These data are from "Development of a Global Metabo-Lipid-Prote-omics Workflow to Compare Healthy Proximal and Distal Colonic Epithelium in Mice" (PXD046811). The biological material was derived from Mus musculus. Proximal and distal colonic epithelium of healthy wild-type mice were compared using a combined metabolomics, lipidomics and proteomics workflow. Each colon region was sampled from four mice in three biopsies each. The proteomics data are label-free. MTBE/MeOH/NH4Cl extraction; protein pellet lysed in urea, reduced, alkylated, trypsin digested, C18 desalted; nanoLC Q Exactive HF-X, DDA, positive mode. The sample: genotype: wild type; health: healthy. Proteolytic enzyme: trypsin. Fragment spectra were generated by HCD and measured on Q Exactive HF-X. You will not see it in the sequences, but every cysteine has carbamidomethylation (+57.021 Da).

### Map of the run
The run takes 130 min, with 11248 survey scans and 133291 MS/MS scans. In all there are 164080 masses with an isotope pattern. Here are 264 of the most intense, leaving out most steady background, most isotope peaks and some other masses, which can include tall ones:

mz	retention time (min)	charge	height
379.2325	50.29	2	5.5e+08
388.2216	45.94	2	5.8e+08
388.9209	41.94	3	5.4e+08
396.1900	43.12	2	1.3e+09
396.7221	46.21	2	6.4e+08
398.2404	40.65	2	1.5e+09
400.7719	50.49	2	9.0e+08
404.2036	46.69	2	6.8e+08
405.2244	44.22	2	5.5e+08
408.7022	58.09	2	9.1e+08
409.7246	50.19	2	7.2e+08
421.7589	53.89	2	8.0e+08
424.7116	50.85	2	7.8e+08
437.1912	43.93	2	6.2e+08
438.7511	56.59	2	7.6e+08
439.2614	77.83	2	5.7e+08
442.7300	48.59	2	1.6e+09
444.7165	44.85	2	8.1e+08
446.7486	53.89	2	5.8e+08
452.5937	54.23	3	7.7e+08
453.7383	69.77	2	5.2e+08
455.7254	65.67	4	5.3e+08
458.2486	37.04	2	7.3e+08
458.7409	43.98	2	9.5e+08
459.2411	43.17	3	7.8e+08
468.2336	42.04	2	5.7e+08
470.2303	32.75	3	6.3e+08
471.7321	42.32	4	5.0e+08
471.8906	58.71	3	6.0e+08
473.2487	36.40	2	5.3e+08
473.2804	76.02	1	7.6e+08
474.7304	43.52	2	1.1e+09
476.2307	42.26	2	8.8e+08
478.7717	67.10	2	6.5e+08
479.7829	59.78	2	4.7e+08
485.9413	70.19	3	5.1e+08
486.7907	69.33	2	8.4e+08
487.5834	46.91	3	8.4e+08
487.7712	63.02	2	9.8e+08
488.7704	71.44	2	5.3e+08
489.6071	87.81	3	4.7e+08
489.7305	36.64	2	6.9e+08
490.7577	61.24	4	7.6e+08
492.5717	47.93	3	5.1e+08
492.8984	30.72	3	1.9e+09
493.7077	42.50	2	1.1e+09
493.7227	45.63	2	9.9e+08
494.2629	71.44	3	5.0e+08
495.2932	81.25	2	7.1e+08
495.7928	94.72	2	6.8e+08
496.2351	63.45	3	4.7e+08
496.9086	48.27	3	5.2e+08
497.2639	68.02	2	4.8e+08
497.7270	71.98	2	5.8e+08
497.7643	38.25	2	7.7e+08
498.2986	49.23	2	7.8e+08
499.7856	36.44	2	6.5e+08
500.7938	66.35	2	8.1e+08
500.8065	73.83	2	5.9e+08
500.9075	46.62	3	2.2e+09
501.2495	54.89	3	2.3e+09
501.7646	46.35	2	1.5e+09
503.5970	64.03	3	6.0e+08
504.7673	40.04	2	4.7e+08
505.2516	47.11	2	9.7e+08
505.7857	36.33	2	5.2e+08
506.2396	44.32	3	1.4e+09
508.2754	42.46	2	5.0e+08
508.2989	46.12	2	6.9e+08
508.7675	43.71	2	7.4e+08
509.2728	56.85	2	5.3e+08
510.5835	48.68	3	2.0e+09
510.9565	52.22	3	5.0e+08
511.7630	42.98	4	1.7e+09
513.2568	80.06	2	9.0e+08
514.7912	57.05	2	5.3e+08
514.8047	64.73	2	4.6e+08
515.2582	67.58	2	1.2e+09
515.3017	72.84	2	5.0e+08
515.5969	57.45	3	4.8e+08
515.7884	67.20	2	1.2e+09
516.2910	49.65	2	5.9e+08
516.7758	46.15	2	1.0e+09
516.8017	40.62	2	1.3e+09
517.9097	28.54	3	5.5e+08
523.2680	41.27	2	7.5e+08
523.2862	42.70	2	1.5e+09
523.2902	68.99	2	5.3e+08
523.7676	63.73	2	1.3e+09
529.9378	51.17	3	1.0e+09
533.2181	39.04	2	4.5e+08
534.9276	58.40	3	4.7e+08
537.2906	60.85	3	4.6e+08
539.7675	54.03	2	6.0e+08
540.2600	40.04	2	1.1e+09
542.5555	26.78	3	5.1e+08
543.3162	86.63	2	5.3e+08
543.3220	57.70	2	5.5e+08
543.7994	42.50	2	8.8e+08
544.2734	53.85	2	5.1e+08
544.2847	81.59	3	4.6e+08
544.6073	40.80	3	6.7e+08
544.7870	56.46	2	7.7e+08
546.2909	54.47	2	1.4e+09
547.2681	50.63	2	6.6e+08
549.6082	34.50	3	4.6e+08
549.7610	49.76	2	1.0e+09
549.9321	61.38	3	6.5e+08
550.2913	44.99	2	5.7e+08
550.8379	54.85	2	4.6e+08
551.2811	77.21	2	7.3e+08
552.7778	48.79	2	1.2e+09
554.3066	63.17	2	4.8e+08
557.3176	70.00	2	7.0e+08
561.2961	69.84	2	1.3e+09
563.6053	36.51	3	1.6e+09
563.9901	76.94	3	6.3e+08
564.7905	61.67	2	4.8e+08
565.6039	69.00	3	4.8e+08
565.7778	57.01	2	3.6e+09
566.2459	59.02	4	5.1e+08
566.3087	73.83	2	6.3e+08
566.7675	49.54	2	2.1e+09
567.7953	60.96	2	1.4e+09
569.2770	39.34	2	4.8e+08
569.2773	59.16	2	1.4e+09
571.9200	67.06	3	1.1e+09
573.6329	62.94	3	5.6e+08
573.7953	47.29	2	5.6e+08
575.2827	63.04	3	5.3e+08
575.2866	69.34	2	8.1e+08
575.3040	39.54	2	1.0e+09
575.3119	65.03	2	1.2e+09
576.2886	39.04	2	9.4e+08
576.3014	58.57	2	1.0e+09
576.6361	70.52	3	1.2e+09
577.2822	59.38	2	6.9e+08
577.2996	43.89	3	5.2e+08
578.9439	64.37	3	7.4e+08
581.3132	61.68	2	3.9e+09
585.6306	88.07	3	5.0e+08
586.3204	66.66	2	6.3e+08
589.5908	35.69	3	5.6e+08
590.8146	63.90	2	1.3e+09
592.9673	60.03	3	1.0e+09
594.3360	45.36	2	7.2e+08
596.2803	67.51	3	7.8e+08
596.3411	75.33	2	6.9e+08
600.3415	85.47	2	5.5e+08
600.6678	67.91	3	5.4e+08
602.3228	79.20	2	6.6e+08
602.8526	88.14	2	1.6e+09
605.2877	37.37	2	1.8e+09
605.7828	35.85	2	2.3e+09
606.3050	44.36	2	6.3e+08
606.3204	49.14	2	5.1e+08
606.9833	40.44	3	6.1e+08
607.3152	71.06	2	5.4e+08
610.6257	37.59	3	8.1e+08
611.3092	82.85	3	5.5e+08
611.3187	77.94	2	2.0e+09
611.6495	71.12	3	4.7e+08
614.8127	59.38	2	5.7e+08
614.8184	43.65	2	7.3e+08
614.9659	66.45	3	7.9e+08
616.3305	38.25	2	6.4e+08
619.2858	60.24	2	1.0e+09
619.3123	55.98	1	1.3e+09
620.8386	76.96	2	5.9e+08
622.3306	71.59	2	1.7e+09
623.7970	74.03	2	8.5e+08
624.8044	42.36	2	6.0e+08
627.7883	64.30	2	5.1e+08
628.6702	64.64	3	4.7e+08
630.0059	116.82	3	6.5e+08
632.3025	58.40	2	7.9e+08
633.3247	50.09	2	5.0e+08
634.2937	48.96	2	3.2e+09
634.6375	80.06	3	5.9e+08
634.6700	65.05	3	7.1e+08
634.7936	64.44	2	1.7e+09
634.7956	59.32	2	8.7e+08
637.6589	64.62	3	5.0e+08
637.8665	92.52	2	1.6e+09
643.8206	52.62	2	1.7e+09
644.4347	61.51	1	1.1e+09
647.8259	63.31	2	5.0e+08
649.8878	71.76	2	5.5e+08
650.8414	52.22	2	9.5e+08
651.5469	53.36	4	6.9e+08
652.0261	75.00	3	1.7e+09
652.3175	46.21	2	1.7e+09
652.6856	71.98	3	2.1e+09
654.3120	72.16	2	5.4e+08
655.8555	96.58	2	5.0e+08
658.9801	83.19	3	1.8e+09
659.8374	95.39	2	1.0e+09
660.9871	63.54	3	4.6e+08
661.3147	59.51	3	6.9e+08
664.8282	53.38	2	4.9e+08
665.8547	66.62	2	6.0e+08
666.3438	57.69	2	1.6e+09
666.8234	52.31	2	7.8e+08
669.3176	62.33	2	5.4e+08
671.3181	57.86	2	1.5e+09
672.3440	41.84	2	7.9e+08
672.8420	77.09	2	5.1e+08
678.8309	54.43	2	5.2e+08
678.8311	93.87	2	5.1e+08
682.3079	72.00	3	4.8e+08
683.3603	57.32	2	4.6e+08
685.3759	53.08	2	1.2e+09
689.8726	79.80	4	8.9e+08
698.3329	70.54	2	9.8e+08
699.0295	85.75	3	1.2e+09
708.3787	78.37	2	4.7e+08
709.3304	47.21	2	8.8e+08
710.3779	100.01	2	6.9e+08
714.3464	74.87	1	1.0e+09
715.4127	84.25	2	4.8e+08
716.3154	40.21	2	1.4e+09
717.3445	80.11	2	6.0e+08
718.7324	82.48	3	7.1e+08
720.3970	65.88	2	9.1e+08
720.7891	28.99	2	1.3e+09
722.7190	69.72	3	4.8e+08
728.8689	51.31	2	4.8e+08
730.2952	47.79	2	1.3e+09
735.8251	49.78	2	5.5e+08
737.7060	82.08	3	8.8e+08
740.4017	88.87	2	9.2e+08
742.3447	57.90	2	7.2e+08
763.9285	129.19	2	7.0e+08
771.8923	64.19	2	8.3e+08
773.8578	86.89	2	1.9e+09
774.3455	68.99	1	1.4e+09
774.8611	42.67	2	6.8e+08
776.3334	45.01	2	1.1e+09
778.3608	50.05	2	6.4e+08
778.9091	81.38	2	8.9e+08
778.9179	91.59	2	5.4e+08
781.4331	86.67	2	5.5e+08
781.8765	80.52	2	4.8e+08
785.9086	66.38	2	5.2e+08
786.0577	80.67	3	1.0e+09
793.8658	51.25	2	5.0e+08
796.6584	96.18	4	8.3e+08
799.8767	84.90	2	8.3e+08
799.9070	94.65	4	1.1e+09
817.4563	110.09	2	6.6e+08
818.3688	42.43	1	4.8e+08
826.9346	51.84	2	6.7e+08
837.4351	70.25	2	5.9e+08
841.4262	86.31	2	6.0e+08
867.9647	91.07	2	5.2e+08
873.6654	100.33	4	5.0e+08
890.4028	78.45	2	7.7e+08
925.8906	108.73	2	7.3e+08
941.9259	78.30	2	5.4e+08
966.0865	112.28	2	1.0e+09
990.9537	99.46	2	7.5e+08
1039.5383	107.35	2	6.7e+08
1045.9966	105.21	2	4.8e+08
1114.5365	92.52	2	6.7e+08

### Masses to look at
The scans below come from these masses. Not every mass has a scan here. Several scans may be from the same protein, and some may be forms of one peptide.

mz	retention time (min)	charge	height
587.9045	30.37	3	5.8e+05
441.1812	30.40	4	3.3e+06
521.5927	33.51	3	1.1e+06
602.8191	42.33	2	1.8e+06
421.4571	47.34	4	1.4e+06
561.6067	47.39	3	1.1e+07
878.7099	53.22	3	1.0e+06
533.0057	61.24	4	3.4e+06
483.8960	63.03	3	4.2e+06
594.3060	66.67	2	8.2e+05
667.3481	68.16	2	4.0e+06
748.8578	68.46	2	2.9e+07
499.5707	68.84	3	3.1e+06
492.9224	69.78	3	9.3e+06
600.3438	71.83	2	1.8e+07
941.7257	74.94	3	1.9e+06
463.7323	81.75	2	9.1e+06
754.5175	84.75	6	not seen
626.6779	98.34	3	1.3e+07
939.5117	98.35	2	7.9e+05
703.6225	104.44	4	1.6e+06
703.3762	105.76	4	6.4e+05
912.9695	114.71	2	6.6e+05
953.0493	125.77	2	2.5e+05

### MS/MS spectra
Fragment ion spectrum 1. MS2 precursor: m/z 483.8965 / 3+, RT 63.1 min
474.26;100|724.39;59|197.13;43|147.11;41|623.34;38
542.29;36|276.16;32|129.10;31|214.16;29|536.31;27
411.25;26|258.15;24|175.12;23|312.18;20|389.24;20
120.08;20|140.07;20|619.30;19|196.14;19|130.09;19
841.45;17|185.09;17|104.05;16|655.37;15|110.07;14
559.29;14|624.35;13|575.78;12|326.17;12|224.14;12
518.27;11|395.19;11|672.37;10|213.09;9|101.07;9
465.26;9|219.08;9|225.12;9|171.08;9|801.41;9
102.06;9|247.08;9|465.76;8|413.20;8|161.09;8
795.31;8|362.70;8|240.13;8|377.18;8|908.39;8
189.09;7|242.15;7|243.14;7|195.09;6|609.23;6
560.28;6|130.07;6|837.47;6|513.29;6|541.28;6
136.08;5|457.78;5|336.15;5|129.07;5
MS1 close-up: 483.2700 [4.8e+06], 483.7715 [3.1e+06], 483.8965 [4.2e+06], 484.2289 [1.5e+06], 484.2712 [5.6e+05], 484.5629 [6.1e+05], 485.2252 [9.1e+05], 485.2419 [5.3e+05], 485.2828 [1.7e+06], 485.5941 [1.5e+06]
Possible peptides:
1) [-17.0265]-QTSDGHWLMVHR 0.99
Peak annotations: 175.12 [y1], 312.18 [y2], 411.25 [y3], 542.29 [y4], 655.37 [y5], 841.45 [y6], 518.27 [y8 2+], 575.78 [y9 2+], 619.30 [y10 2+], 213.09 [b2], 609.23 [b6], 795.31 [b7], 908.39 [b8], 185.09 [a2], 101.07 [imm(Q)], 104.05 [imm(M)], 110.07 [imm(H)]

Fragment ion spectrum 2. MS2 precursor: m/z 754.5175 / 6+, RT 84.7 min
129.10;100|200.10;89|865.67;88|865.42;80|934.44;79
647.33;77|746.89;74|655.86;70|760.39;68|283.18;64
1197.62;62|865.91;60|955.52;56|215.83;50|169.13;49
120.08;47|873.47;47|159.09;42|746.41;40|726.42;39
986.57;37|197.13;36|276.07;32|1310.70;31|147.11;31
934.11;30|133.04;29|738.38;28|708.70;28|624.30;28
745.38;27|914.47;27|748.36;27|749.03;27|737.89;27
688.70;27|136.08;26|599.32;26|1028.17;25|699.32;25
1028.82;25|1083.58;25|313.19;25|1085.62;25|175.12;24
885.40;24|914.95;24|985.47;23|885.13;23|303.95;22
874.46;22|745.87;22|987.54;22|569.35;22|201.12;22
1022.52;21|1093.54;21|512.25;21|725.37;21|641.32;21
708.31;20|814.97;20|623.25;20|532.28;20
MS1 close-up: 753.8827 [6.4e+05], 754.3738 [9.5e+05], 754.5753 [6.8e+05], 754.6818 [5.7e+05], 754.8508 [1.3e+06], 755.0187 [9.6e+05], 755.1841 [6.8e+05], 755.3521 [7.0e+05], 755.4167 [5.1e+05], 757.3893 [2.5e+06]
Possible peptides:
1) CDTCSQQHQVPVPGKPGGHGIHCEVCDHCVVLLLDDLER 0.90
Peak annotations: 175.12 [y1], 532.28 [y4], 760.39 [y6], 873.47 [y7], 986.57 [y8], 1085.62 [y9], 934.11 [y24 3+], 1028.17 [y27 3+], 1093.54 [y29 3+], 276.07 [b2], 133.04 [a1]

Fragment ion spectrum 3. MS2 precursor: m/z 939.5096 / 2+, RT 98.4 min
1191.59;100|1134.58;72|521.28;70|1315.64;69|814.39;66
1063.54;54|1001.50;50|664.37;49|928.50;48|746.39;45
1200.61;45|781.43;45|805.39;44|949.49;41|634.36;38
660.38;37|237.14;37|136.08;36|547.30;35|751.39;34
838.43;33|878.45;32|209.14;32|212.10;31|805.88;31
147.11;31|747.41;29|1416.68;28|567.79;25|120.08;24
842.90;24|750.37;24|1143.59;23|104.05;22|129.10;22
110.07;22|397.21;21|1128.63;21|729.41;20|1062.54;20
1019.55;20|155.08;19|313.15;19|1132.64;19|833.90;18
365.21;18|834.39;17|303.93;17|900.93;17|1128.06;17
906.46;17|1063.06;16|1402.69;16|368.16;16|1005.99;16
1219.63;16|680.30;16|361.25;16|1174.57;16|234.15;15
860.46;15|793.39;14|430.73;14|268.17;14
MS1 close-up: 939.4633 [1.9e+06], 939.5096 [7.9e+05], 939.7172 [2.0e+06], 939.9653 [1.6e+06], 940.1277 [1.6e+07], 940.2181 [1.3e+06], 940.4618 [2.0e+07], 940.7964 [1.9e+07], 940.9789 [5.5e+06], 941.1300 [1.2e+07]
Possible peptides:
1) VGEGEHAILLLPGMLGSGK 0.90
Peak annotations: 147.11 [y1], 746.39 [y8], 680.30 [b7], 793.39 [b8], 906.46 [b9], 1019.55 [b10], 1132.64 [b11], 129.10 [a2], 104.05 [imm(M)], 110.07 [imm(H)]
Probable co-eluting peptide: KKLDDQSEDEALELEGPLIMPGSGSIYSSPGLYSK, charge 4, m/z 939.22; its peaks: 234.15 [y2], 397.21 [y3], 664.37 [y6], 838.43 [y8], 1001.50 [y9], 1402.69 [y14]

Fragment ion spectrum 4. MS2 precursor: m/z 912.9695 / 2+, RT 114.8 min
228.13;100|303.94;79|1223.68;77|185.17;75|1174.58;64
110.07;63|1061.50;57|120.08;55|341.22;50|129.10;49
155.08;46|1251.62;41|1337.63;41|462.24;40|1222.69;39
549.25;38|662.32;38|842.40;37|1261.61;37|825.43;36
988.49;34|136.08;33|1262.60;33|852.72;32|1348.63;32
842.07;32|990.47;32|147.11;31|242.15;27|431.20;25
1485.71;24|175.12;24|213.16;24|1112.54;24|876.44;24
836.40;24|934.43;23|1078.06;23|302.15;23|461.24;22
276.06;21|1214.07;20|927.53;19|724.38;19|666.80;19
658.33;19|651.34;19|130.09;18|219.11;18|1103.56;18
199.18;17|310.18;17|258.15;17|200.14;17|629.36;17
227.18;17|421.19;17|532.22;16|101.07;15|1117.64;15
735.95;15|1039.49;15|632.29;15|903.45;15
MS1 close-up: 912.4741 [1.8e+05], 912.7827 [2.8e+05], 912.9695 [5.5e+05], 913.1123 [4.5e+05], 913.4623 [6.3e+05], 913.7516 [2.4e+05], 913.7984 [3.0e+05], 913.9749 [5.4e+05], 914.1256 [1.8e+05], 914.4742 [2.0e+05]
Possible peptides:
1) LNLFYLANDVIQNCK 0.99
Peak annotations: 147.11 [y1], 421.19 [y3], 549.25 [y4], 662.32 [y5], 990.47 [y8], 1061.50 [y9], 1174.58 [y10], 1337.63 [y11], 228.13 [b2], 341.22 [b3], 651.34 [b5], 129.10 [y1-H2O], 130.09 [y1-NH3], 532.22 [y4-NH3], 200.14 [a2], 462.24 [int. YLAN], 101.07 [imm(Q)], 120.08 [imm(F)], 136.08 [imm(Y)]

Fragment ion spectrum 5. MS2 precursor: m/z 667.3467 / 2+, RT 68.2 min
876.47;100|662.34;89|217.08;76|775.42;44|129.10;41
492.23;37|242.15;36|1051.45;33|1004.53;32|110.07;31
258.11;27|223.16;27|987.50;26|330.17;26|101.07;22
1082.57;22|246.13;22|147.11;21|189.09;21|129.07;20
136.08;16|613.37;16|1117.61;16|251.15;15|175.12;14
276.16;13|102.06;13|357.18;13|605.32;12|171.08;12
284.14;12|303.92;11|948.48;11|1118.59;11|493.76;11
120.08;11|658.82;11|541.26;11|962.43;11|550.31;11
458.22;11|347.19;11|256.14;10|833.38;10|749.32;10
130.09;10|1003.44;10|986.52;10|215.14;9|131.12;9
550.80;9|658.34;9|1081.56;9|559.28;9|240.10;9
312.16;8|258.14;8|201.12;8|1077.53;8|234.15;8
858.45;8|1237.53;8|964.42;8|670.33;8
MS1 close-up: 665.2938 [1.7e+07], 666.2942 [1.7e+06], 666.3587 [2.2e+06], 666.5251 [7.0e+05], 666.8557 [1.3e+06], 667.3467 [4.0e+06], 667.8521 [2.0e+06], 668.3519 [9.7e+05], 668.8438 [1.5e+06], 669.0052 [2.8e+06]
Possible peptides:
1) TDLQTLGLSEEK 0.99
Peak annotations: 147.11 [y1], 276.16 [y2], 492.23 [y4], 605.32 [y5], 662.34 [y6], 775.42 [y7], 876.47 [y8], 1004.53 [y9], 1117.61 [y10], 217.08 [b2], 330.17 [b3], 458.22 [b4], 559.28 [b5], 129.10 [y1-H2O], 130.09 [y1-NH3], 258.14 [y2-H2O], 986.52 [y9-H2O], 987.50 [y9-NH3], 493.76 [y9-H2O 2+], 550.31 [y10-H2O 2+], 550.80 [y10-NH3 2+], 312.16 [b3-H2O], 541.26 [b5-H2O], 189.09 [a2], 658.34 [parent-H2O 2+], 201.12 [int. LS], 215.14 [int. TL], 242.15 [int. LQ], 357.18 [int. DLQ], 101.07 [imm(Q)], 102.06 [imm(E)]

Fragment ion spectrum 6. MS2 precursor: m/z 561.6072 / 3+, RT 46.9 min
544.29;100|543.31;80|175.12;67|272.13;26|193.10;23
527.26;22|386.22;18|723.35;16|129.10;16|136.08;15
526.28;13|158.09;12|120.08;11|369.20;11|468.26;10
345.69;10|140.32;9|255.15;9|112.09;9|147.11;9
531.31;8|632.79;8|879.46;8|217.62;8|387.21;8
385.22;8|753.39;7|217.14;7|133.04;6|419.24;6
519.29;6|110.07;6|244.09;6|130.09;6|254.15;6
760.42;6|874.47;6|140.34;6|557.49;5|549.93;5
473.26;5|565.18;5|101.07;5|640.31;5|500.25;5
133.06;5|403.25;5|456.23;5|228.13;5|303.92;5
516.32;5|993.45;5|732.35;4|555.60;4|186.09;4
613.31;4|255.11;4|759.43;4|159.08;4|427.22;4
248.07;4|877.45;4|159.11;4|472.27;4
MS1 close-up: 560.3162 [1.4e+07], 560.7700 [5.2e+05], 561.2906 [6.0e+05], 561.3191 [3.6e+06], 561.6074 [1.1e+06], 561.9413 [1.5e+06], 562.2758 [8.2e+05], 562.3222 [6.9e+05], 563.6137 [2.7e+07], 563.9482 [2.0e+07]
Possible peptides:
1) GYGYSRPPDRDFPR 0.90
Peak annotations: 175.12 [y1], 419.24 [y3], 345.69 [y5 2+], 500.25 [y8 2+], 993.45 [b9], 632.79 [b11 2+], 158.09 [y1-NH3], 613.31 [y10-NH3 2+], 723.35 [y12-NH3 2+], 193.10 [a2], 555.60 [parent-H2O 3+], 112.09 [imm(R-NH3)], 120.08 [imm(F)], 136.08 [imm(Y)]

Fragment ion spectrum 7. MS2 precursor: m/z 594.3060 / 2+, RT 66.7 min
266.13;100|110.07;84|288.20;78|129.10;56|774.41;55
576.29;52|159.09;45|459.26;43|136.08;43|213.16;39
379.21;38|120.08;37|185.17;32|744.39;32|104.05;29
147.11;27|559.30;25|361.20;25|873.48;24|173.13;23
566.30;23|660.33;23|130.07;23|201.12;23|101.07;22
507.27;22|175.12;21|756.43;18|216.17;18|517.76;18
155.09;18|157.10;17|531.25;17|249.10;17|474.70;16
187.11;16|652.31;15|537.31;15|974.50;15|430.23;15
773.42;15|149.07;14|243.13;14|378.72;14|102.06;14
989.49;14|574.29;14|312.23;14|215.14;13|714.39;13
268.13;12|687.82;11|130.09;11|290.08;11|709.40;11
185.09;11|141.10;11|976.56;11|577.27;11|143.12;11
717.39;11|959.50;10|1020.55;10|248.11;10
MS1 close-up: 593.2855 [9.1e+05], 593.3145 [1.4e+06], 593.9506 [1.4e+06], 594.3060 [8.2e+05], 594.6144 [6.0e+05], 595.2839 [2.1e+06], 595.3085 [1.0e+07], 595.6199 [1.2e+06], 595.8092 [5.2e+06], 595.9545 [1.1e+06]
Possible peptides:
1) LDWLEQQGAK 0.90
Peak annotations: 147.11 [y1], 660.33 [y6], 773.42 [y7], 959.50 [y8], 129.10 [y1-H2O], 130.09 [y1-NH3], 201.12 [a2], 101.07 [imm(Q)], 102.06 [imm(E)], 159.09 [imm(W)]

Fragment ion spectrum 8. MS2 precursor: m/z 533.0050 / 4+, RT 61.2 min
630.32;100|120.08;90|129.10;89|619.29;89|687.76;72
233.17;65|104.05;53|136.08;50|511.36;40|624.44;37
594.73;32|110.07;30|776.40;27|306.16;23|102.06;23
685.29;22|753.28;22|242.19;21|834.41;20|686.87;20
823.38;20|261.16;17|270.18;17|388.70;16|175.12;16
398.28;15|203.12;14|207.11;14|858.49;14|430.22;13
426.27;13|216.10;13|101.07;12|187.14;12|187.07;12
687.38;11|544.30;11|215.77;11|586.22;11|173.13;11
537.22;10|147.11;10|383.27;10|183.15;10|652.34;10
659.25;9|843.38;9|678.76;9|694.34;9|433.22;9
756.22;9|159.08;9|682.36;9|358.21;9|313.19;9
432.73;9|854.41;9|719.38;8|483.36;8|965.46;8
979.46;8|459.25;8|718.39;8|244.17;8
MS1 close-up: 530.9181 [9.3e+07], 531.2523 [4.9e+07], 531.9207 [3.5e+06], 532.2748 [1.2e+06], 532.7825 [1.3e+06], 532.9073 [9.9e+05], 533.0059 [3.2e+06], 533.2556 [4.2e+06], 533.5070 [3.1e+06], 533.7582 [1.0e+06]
Possible peptides:
1) LKGVIIMGEDDDSHPSEMR 0.99
Peak annotations: 175.12 [y1], 306.16 [y2], 619.29 [y5], 843.38 [y7], 537.22 [y9 2+], 594.73 [y10 2+], 659.25 [y11 2+], 687.76 [y12 2+], 753.28 [y13 2+], 242.19 [b2], 398.28 [b4], 511.36 [b5], 624.44 [b6], 586.22 [y10-NH3 2+], 678.76 [y12-H2O 2+], 483.36 [a5], 270.18 [int. GVI], 383.27 [int. GVII], 102.06 [imm(E)], 104.05 [imm(M)], 110.07 [imm(H)]

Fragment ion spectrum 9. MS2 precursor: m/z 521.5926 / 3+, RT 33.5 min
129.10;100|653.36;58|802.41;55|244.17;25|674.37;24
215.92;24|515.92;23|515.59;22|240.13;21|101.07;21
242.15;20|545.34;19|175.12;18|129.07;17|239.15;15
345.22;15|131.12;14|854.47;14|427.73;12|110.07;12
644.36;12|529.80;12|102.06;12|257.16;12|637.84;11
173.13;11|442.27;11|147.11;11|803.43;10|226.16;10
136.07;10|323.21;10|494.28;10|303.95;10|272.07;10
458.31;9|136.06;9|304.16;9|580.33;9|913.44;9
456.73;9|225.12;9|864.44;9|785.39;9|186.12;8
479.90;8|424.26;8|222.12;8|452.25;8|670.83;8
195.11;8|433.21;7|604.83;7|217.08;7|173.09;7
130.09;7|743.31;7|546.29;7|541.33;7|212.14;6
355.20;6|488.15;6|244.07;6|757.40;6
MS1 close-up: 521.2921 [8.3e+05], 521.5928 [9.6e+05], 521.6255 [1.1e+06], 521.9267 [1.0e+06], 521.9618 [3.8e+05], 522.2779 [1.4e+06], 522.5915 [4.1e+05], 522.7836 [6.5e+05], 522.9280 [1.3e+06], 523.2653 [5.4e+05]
Possible peptides:
1) QCDTAGKQESIAVR 0.99
Peak annotations: 175.12 [y1], 345.22 [y3], 458.31 [y4], 545.34 [y5], 494.28 [y9 2+], 529.80 [y10 2+], 580.33 [y11 2+], 637.84 [y12 2+], 257.16 [y2-NH3], 272.07 [b2-NH3], 488.15 [b4-NH3], 743.31 [b7-H2O], 101.07 [a1], 515.59 [parent-H2O 3+], 515.92 [parent-NH3 3+], 102.06 [imm(E)]

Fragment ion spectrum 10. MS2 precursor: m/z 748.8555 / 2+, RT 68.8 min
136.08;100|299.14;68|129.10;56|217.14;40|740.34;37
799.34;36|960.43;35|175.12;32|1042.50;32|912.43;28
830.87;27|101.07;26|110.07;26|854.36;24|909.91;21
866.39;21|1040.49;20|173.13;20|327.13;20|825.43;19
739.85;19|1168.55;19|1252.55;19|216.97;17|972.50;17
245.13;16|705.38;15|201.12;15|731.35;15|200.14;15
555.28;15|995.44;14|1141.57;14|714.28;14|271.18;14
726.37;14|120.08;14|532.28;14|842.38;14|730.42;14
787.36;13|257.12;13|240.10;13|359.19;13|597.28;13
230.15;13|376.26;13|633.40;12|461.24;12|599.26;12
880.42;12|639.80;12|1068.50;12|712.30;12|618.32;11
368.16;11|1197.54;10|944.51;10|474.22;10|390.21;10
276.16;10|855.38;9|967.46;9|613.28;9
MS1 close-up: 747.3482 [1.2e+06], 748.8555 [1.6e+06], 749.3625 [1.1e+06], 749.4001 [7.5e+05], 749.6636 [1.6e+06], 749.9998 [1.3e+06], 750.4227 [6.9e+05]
Possible peptides:
1) NTGDHFVLYMGSR 0.99
Peak annotations: 175.12 [y1], 613.28 [y5], 726.37 [y6], 825.43 [y7], 972.50 [y8], 555.28 [y9 2+], 739.85 [parent-H2O 2+], 740.34 [parent-NH3 2+], 110.07 [imm(H)], 120.08 [imm(F)], 136.08 [imm(Y)]
Probable co-eluting peptide: MIEQDDFDINTR, charge 2, m/z 748.83; its peaks: 245.13 [b2], 390.21 [y3], 618.32 [y5], 880.42 [y7], 995.44 [y8], 1252.55 [y10]

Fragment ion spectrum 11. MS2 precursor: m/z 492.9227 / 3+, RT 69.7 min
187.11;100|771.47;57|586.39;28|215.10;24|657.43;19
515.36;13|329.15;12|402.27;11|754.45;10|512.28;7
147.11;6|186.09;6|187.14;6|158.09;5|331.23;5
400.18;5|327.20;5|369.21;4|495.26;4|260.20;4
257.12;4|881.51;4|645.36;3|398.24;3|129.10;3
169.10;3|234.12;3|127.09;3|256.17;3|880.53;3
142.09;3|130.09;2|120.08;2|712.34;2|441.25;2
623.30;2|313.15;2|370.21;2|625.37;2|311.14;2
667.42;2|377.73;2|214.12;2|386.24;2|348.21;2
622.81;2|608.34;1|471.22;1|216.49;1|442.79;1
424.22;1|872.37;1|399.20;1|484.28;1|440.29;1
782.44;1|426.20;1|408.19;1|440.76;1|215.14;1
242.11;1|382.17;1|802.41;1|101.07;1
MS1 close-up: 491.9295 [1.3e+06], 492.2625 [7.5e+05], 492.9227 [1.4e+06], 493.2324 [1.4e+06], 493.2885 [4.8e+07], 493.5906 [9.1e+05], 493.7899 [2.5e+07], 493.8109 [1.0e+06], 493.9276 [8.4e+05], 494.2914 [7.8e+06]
Possible peptides:
1) TLQFGHMSVTVEK 0.55
2) SVYWENTLHSLK 0.05
3) something unlisted 0.40
Peak annotations under the best match: 147.11 [y1], 215.14 [b2], 129.10 [y1-H2O], 130.09 [y1-NH3], 645.36 [y6-NH3], 622.81 [y11-H2O 2+], 623.30 [y11-NH3 2+], 399.20 [b7-H2O 2+], 187.14 [a2], 101.07 [imm(Q)], 120.08 [imm(F)]
Probable co-eluting peptide: DVNAAIAAIK, charge 2, m/z 493.29; its peaks: 215.10 [b2], 260.20 [y2], 329.15 [b3], 331.23 [y3], 400.18 [b4], 402.27 [y4], 471.22 [b5], 515.36 [y5], 586.39 [y6], 657.43 [y7], 771.47 [y8]

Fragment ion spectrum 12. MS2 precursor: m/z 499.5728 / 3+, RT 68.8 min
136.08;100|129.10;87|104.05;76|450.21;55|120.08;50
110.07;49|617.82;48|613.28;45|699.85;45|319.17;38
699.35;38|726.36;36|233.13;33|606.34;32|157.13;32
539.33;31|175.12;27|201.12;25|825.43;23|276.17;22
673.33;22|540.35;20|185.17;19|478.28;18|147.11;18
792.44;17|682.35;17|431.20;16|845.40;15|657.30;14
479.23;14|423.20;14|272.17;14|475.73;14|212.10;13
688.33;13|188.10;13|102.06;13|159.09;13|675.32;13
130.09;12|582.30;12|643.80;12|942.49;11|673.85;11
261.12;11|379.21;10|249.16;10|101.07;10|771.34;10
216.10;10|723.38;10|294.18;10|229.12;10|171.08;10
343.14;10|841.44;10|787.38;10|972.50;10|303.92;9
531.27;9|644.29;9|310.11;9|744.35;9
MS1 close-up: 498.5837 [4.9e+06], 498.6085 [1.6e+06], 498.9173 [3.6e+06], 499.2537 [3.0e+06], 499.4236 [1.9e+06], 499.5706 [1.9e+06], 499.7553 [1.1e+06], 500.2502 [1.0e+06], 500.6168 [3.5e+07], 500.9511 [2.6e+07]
Same neutral mass as scan 10, in a different charge state and at about the same time. Recurring here: scan 10's y1, y5, y6, y7 and y8.
Possible peptides:
1) NTGDHFVLYMGSR 0.99
Peak annotations: 175.12 [y1], 319.17 [y3], 450.21 [y4], 613.28 [y5], 726.36 [y6], 825.43 [y7], 972.50 [y8], 216.10 [b2], 771.34 [b7], 188.10 [a2], 310.11 [int. GDH], 104.05 [imm(M)], 110.07 [imm(H)], 120.08 [imm(F)], 136.08 [imm(Y)]
Probable co-eluting peptide: ALNDHHVYLEGTLLKPNMVTAGHACTK, charge 6, m/z 499.26; its peaks: 147.11 [y1], 479.23 [y4], 744.35 [y7], 787.38 [b7], 845.40 [y8]

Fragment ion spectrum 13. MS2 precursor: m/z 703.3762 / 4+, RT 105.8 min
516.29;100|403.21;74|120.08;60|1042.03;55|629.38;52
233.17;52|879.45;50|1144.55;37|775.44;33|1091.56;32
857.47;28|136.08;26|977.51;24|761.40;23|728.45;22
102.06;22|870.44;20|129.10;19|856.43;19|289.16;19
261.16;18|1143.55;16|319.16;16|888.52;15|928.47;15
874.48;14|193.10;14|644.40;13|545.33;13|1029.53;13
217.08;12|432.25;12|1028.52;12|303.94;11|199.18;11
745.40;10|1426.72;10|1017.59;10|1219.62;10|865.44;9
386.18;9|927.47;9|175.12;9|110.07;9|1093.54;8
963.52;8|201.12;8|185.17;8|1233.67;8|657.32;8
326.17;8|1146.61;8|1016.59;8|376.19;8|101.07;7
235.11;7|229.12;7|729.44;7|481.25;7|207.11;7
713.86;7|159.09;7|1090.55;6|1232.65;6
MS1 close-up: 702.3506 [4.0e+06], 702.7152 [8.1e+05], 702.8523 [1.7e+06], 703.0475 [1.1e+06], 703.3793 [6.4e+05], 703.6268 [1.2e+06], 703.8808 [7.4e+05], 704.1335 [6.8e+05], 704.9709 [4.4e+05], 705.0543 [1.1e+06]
Possible peptides:
1) YAFLLHGYQPVHPSFPVEVLINGGR 0.99
Peak annotations: 175.12 [y1], 289.16 [y3], 403.21 [y4], 516.29 [y5], 629.38 [y6], 728.45 [y7], 235.11 [b2], 745.40 [b6], 1093.54 [b9], 1426.72 [b12], 713.86 [b12 2+], 879.45 [b15 2+], 977.51 [b17 2+], 1042.03 [b18 2+], 1091.56 [b19 2+], 386.18 [y4-NH3], 870.44 [b15-H2O 2+], 207.11 [a2], 201.12 [int. VE-CO], 229.12 [int. VE], 233.17 [int. FL-CO], 261.16 [int. FL], 326.17 [int. PVE], 657.32 [int. PSFPVE], 101.07 [imm(Q)], 102.06 [imm(E)], 110.07 [imm(H)], 120.08 [imm(F)], 136.08 [imm(Y)]
Probable co-eluting peptide: KFVGGSGQISEQIMVLLGDK, charge 3, m/z 702.71; its peaks: 319.16 [y3], 432.25 [y4], 545.33 [y5], 761.40 [b8], 775.44 [y7], 874.48 [b9], 888.52 [y8], 1016.59 [y9], 1090.55 [b11], 1232.65 [y11]

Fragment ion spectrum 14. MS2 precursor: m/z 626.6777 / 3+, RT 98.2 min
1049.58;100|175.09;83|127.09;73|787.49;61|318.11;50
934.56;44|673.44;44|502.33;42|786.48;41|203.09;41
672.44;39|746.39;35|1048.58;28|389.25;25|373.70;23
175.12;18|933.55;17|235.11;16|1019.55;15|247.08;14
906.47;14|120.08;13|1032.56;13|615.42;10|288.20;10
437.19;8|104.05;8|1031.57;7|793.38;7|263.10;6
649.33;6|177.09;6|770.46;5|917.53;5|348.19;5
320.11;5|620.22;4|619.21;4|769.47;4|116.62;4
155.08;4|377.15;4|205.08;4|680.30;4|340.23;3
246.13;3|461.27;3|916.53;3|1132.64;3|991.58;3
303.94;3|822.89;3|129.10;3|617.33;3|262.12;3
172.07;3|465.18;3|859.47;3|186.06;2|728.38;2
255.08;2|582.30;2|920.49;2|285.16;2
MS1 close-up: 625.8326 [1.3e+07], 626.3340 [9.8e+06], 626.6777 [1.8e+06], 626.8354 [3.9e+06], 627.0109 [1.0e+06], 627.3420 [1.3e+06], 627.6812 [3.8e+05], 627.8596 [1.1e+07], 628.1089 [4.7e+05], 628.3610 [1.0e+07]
The same neutral mass as scan 3, in a different charge state and at about the same time. The peaks in common include scan 3's b7, b8, b9, b10, b11 and y8.
Possible peptides:
1) VGEGEHAILLLPGMLGSGK 0.90
Peak annotations: 348.19 [y4], 461.27 [y5], 649.33 [y7], 746.39 [y8], 373.70 [y8 2+], 859.47 [y9], 680.30 [b7], 793.38 [b8], 906.47 [b9], 1019.55 [b10], 1132.64 [b11], 728.38 [y8-H2O], 129.10 [a2], 104.05 [imm(M)]
Probable co-eluting peptide: AMDFNGILTIR, charge 2, m/z 625.83; its peaks: 175.12 [y1], 203.09 [b2], 288.20 [y2], 318.11 [b3], 389.25 [y3], 465.18 [b4], 502.33 [y4], 615.42 [y5], 672.44 [y6], 786.48 [y7], 933.55 [y8], 1048.58 [y9]

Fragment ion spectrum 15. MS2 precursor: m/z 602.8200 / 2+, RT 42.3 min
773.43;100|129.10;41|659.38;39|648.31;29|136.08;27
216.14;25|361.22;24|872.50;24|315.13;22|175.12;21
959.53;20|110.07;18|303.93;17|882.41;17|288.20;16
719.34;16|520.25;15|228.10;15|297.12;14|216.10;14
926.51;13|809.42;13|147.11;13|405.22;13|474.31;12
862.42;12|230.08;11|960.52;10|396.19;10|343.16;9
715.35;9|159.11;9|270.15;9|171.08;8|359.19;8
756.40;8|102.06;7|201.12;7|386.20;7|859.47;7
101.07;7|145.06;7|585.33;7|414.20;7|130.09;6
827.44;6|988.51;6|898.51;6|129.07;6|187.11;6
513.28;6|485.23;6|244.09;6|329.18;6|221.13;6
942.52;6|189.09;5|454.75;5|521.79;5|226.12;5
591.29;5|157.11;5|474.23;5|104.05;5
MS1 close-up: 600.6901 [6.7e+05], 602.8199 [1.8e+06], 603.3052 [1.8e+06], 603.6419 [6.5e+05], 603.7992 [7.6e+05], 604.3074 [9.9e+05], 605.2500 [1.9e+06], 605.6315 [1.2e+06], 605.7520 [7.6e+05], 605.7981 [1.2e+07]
Possible peptides:
1) GSTSVNGQISVR 0.99
Peak annotations: 175.12 [y1], 361.22 [y3], 474.31 [y4], 659.38 [y6], 773.43 [y7], 872.50 [y8], 959.53 [y9], 145.06 [b2], 157.11 [y1-H2O], 756.40 [y7-NH3], 521.79 [y10-H2O 2+], 228.10 [b3-H2O], 315.13 [b4-H2O], 414.20 [b5-H2O], 329.18 [int. QIS], 386.20 [int. GQIS], 101.07 [imm(Q)]

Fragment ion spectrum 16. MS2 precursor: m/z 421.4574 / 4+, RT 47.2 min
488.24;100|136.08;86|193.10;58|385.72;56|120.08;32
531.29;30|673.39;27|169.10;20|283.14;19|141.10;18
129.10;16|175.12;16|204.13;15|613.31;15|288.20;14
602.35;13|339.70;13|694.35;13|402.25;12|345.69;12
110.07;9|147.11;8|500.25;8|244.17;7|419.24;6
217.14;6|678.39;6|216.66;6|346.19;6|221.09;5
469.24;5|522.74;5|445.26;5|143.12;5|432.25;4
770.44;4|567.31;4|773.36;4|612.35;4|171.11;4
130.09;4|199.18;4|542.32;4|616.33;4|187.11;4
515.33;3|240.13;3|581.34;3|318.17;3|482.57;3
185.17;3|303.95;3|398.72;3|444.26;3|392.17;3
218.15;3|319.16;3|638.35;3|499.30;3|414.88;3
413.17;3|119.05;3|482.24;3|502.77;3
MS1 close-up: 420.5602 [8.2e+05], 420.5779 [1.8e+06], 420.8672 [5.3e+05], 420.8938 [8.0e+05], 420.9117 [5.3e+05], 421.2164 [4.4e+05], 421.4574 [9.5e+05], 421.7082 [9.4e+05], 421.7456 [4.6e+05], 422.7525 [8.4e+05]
The same neutral mass as scan 6, at another charge and at about the same time. Shared peaks include that scan's y1, y3, y5 2+ and y8 2+.
Possible peptides:
1) GYGYSRPPDRDFPR 0.95
Peak annotations: 175.12 [y1], 419.24 [y3], 345.69 [y5 2+], 500.25 [y8 2+], 414.88 [y10 3+], 469.24 [y11 3+], 488.24 [y12 3+], 221.09 [b2], 613.31 [y10-NH3 2+], 694.35 [y11-H2O 2+], 193.10 [a2], 120.08 [imm(F)], 136.08 [imm(Y)]

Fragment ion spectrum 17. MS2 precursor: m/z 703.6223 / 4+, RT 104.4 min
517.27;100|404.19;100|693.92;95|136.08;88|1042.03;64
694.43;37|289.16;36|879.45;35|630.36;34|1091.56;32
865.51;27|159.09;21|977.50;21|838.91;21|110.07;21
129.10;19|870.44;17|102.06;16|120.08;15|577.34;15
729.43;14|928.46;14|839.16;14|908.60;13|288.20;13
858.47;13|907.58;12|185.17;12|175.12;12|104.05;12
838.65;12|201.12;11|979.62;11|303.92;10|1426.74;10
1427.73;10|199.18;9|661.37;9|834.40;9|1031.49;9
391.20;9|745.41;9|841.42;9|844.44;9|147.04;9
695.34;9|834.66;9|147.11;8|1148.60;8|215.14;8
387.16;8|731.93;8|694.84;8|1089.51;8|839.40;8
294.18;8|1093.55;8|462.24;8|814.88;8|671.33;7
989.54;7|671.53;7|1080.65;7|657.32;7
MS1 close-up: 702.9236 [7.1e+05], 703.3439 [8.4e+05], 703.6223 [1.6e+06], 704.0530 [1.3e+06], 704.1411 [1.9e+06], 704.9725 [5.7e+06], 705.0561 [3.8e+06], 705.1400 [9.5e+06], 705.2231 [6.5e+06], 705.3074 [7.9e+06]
Relative to scan 13, this peptide measures about 0.98 Da heavier. Recurring here: that scan's b9, b12, b15 2+, b17 2+, b18 2+, b19 2+, y1 and y3. Shifted by that mass: scan 13's y4 to 404.19, y5 to 517.27, y6 to 630.36, y7 to 729.43.
Possible peptides:
1) YAFLLHGYQPVHPSFPVEVLIN[+0.9840]GGR 0.90
Peak annotations: 175.12 [y1], 289.16 [y3], 404.19 [y4], 517.27 [y5], 630.36 [y6], 729.43 [y7], 858.47 [y8], 745.41 [b6], 1093.55 [b9], 1426.74 [b12], 879.45 [b15 2+], 977.50 [b17 2+], 1042.03 [b18 2+], 1091.56 [b19 2+], 387.16 [y4-NH3], 870.44 [b15-H2O 2+], 657.32 [int. PSFPVE], 102.06 [imm(E)], 110.07 [imm(H)], 120.08 [imm(F)], 136.08 [imm(Y)]

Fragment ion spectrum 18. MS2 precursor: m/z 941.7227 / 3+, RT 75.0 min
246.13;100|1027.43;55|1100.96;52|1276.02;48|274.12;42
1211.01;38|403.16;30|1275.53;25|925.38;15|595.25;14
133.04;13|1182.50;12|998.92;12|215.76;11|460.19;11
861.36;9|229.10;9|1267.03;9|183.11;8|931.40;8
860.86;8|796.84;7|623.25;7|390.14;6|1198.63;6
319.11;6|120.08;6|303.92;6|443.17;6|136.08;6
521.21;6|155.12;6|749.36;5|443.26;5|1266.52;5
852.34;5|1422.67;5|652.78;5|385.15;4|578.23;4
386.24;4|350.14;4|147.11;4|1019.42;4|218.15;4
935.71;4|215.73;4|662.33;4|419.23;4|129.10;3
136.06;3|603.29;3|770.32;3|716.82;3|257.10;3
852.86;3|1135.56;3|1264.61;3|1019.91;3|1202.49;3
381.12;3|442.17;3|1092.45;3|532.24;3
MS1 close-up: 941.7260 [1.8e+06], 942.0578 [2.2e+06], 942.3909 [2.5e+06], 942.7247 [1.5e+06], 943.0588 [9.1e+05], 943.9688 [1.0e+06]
Possible peptides:
1) CLEGYFGFEQCQGCRPCACGPAAK 0.99
Peak annotations: 147.11 [y1], 218.15 [y2], 386.24 [y4], 443.26 [y5], 603.29 [y6], 652.78 [y12 2+], 716.82 [y13 2+], 796.84 [y14 2+], 860.86 [y15 2+], 925.38 [y16 2+], 998.92 [y17 2+], 1027.43 [y18 2+], 1100.96 [y19 2+], 1182.50 [y20 2+], 1211.01 [y21 2+], 1275.53 [y22 2+], 274.12 [b2], 403.16 [b3], 460.19 [b4], 623.25 [b5], 770.32 [b6], 129.10 [y1-H2O], 852.34 [y15-NH3 2+], 1092.45 [y19-NH3 2+], 1202.49 [y21-NH3 2+], 1266.52 [y22-H2O 2+], 385.15 [b3-H2O], 442.17 [b4-H2O], 133.04 [a1], 246.13 [a2], 595.25 [a5], 935.71 [parent-H2O 3+], 350.14 [int. EGY], 120.08 [imm(F)], 136.08 [imm(Y)], 861.36 [y15 2+ M+1], 1276.02 [y22 2+ M+1]

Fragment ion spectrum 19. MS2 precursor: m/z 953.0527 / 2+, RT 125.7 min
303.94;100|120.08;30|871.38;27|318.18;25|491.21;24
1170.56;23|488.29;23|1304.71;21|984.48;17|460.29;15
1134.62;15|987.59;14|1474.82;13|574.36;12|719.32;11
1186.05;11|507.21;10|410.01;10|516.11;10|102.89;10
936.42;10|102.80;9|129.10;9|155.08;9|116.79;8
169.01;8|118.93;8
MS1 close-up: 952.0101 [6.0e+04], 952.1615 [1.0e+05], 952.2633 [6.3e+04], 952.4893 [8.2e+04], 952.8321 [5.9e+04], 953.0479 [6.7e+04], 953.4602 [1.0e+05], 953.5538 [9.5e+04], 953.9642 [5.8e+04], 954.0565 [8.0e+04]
Possible peptides:
1) IGFLGLGLM[+15.9949]GSGIVSNLLK 0.90
Peak annotations: 574.36 [y5], 987.59 [y10], 1134.62 [y11], 1304.71 [y13], 1474.82 [y15], 318.18 [b3], 488.29 [b5], 129.10 [y1-H2O], 460.29 [a5], 120.08 [imm(F)]

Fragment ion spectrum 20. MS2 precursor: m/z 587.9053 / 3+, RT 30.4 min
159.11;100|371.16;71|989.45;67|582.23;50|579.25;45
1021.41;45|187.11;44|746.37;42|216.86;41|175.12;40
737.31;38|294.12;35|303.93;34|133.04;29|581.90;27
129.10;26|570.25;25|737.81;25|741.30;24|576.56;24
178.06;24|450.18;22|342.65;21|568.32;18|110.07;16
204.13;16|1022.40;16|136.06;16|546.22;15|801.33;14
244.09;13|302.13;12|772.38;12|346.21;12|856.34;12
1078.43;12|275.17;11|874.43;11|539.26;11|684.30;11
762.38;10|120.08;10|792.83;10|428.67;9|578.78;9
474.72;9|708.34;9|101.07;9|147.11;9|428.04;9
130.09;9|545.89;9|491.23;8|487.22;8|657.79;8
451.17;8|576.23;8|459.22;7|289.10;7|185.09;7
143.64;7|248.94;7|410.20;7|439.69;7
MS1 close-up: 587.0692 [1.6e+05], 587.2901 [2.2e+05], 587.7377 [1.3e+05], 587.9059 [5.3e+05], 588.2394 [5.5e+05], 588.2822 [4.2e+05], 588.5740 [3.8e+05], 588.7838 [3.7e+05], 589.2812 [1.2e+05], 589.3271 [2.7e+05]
Possible peptides:
1) CQCRPGFDGPHCDR 0.99
Peak annotations: 175.12 [y1], 450.18 [y3], 294.12 [y4 2+], 684.30 [y5], 342.65 [y5 2+], 741.30 [y6], 371.16 [y6 2+], 856.34 [y7], 428.67 [y7 2+], 579.25 [y10 2+], 737.31 [y12 2+], 801.33 [y13 2+], 289.10 [b2], 1021.41 [b8], 1078.43 [b9], 792.83 [y13-NH3 2+], 133.04 [a1], 581.90 [parent-H2O 3+], 582.23 [parent-NH3 3+], 101.07 [imm(Q)], 110.07 [imm(H)], 120.08 [imm(F)]

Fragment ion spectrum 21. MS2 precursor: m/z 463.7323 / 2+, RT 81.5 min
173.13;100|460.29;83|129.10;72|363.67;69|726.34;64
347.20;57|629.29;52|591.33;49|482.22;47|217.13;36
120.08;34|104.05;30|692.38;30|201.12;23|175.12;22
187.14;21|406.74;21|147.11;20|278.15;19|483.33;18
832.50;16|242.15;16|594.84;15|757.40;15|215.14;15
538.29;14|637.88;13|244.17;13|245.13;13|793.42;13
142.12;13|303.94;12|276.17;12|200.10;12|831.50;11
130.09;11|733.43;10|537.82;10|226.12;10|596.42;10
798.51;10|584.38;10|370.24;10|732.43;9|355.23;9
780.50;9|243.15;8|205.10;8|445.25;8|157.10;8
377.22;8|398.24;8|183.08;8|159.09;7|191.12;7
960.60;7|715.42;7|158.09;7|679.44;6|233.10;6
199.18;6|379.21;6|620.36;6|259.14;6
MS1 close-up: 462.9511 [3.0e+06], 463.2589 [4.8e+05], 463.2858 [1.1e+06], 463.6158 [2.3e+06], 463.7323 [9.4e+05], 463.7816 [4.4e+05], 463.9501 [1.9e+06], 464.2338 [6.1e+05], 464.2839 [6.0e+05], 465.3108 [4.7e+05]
Possible peptides:
1) SLPFFCR 0.95
Peak annotations: 175.12 [y1], 482.22 [y3], 629.29 [y4], 726.34 [y5], 363.67 [y5 2+], 201.12 [b2], 158.09 [y1-NH3], 173.13 [a2], 120.08 [imm(F)]

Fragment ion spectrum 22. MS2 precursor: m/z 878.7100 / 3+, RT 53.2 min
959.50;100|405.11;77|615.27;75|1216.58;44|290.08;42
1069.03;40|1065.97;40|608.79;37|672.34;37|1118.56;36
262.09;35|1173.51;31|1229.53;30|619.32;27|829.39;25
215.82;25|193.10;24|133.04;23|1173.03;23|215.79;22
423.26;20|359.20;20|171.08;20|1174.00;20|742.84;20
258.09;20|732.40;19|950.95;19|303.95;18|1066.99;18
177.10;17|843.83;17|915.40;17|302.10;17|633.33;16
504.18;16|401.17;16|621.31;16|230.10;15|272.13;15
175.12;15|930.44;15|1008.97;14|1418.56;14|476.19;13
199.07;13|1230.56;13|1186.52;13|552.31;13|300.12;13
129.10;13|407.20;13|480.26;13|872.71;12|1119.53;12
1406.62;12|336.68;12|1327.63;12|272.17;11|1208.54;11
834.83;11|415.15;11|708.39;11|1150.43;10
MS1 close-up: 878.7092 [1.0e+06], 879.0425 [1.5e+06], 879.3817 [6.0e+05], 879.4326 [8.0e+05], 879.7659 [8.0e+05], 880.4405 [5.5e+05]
Possible peptides:
1) CEDVDDCKQGPNPCPQLCVNTK 0.90
Peak annotations: 621.31 [y5], 959.50 [y8], 480.26 [y8 2+], 1119.53 [y9], 1216.58 [y10], 608.79 [y10 2+], 742.84 [y13 2+], 950.95 [y16 2+], 1065.97 [y18 2+], 1173.03 [y20 2+], 290.08 [b2], 405.11 [b3], 504.18 [b4], 1150.43 [b9], 1418.56 [b12], 129.10 [y1-H2O], 133.04 [a1], 262.09 [a2], 872.71 [parent-H2O 3+]

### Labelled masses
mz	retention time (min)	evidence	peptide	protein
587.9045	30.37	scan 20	CQCRPGFDGPHCDR	Lama5
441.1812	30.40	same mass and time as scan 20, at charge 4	CQCRPGFDGPHCDR	Lama5
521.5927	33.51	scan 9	QCDTAGKQESIAVR	Aspscr1
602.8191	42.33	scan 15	GSTSVNGQISVR	Lama5
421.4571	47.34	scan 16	GYGYSRPPDRDFPR	Bphl
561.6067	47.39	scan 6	GYGYSRPPDRDFPR	Bphl
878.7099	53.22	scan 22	CEDVDDCKQGPNPCPQLCVNTK	Thbd
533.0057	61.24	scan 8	LKGVIIMGEDDDSHPSEMR	Pithd1
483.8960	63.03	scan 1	[-17.0265]-QTSDGHWLMVHR	Cpne3
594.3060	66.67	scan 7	LDWLEQQGAK	Trim31
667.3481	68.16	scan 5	TDLQTLGLSEEK	Commd7
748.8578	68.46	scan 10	NTGDHFVLYMGSR	Lama5
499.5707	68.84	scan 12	NTGDHFVLYMGSR	Lama5
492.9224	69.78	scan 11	TLQFGHMSVTVEK (uncertain)	Lama5, if the peptide is right
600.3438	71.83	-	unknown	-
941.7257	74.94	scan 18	CLEGYFGFEQCQGCRPCACGPAAK	Lama5
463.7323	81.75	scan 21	SLPFFCR	Rfk
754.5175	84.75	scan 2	CDTCSQQHQVPVPGKPGGHGIHCEVCDHCVVLLLDDLER	Lama5
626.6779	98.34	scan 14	VGEGEHAILLLPGMLGSGK	Bphl
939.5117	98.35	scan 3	VGEGEHAILLLPGMLGSGK	Bphl
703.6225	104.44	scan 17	YAFLLHGYQPVHPSFPVEVLIN[+0.9840]GGR	Lama5
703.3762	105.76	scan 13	YAFLLHGYQPVHPSFPVEVLINGGR	Lama5
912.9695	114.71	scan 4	LNLFYLANDVIQNCK	Rprd2
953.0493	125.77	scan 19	IGFLGLGLM[+15.9949]GSGIVSNLLK	Glyr1

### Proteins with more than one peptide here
- Scans 2, 10, 12, 13, 15, 17, 18 and 20: 6 peptides of Laminin subunit alpha-5 (Lama5, Q61001). These scans cover residues 611-624, 943-954, 1304-1328, 2056-2079, 2144-2182 and 2780-2792 of its 3718 residues. Scan 11 may belong here too.
- Scans 3, 6, 14 and 16: 2 peptides of Serine hydrolase BPHL (Bphl, Q8R164). These scans cover residues 56-74 and 98-111 of its 291 residues.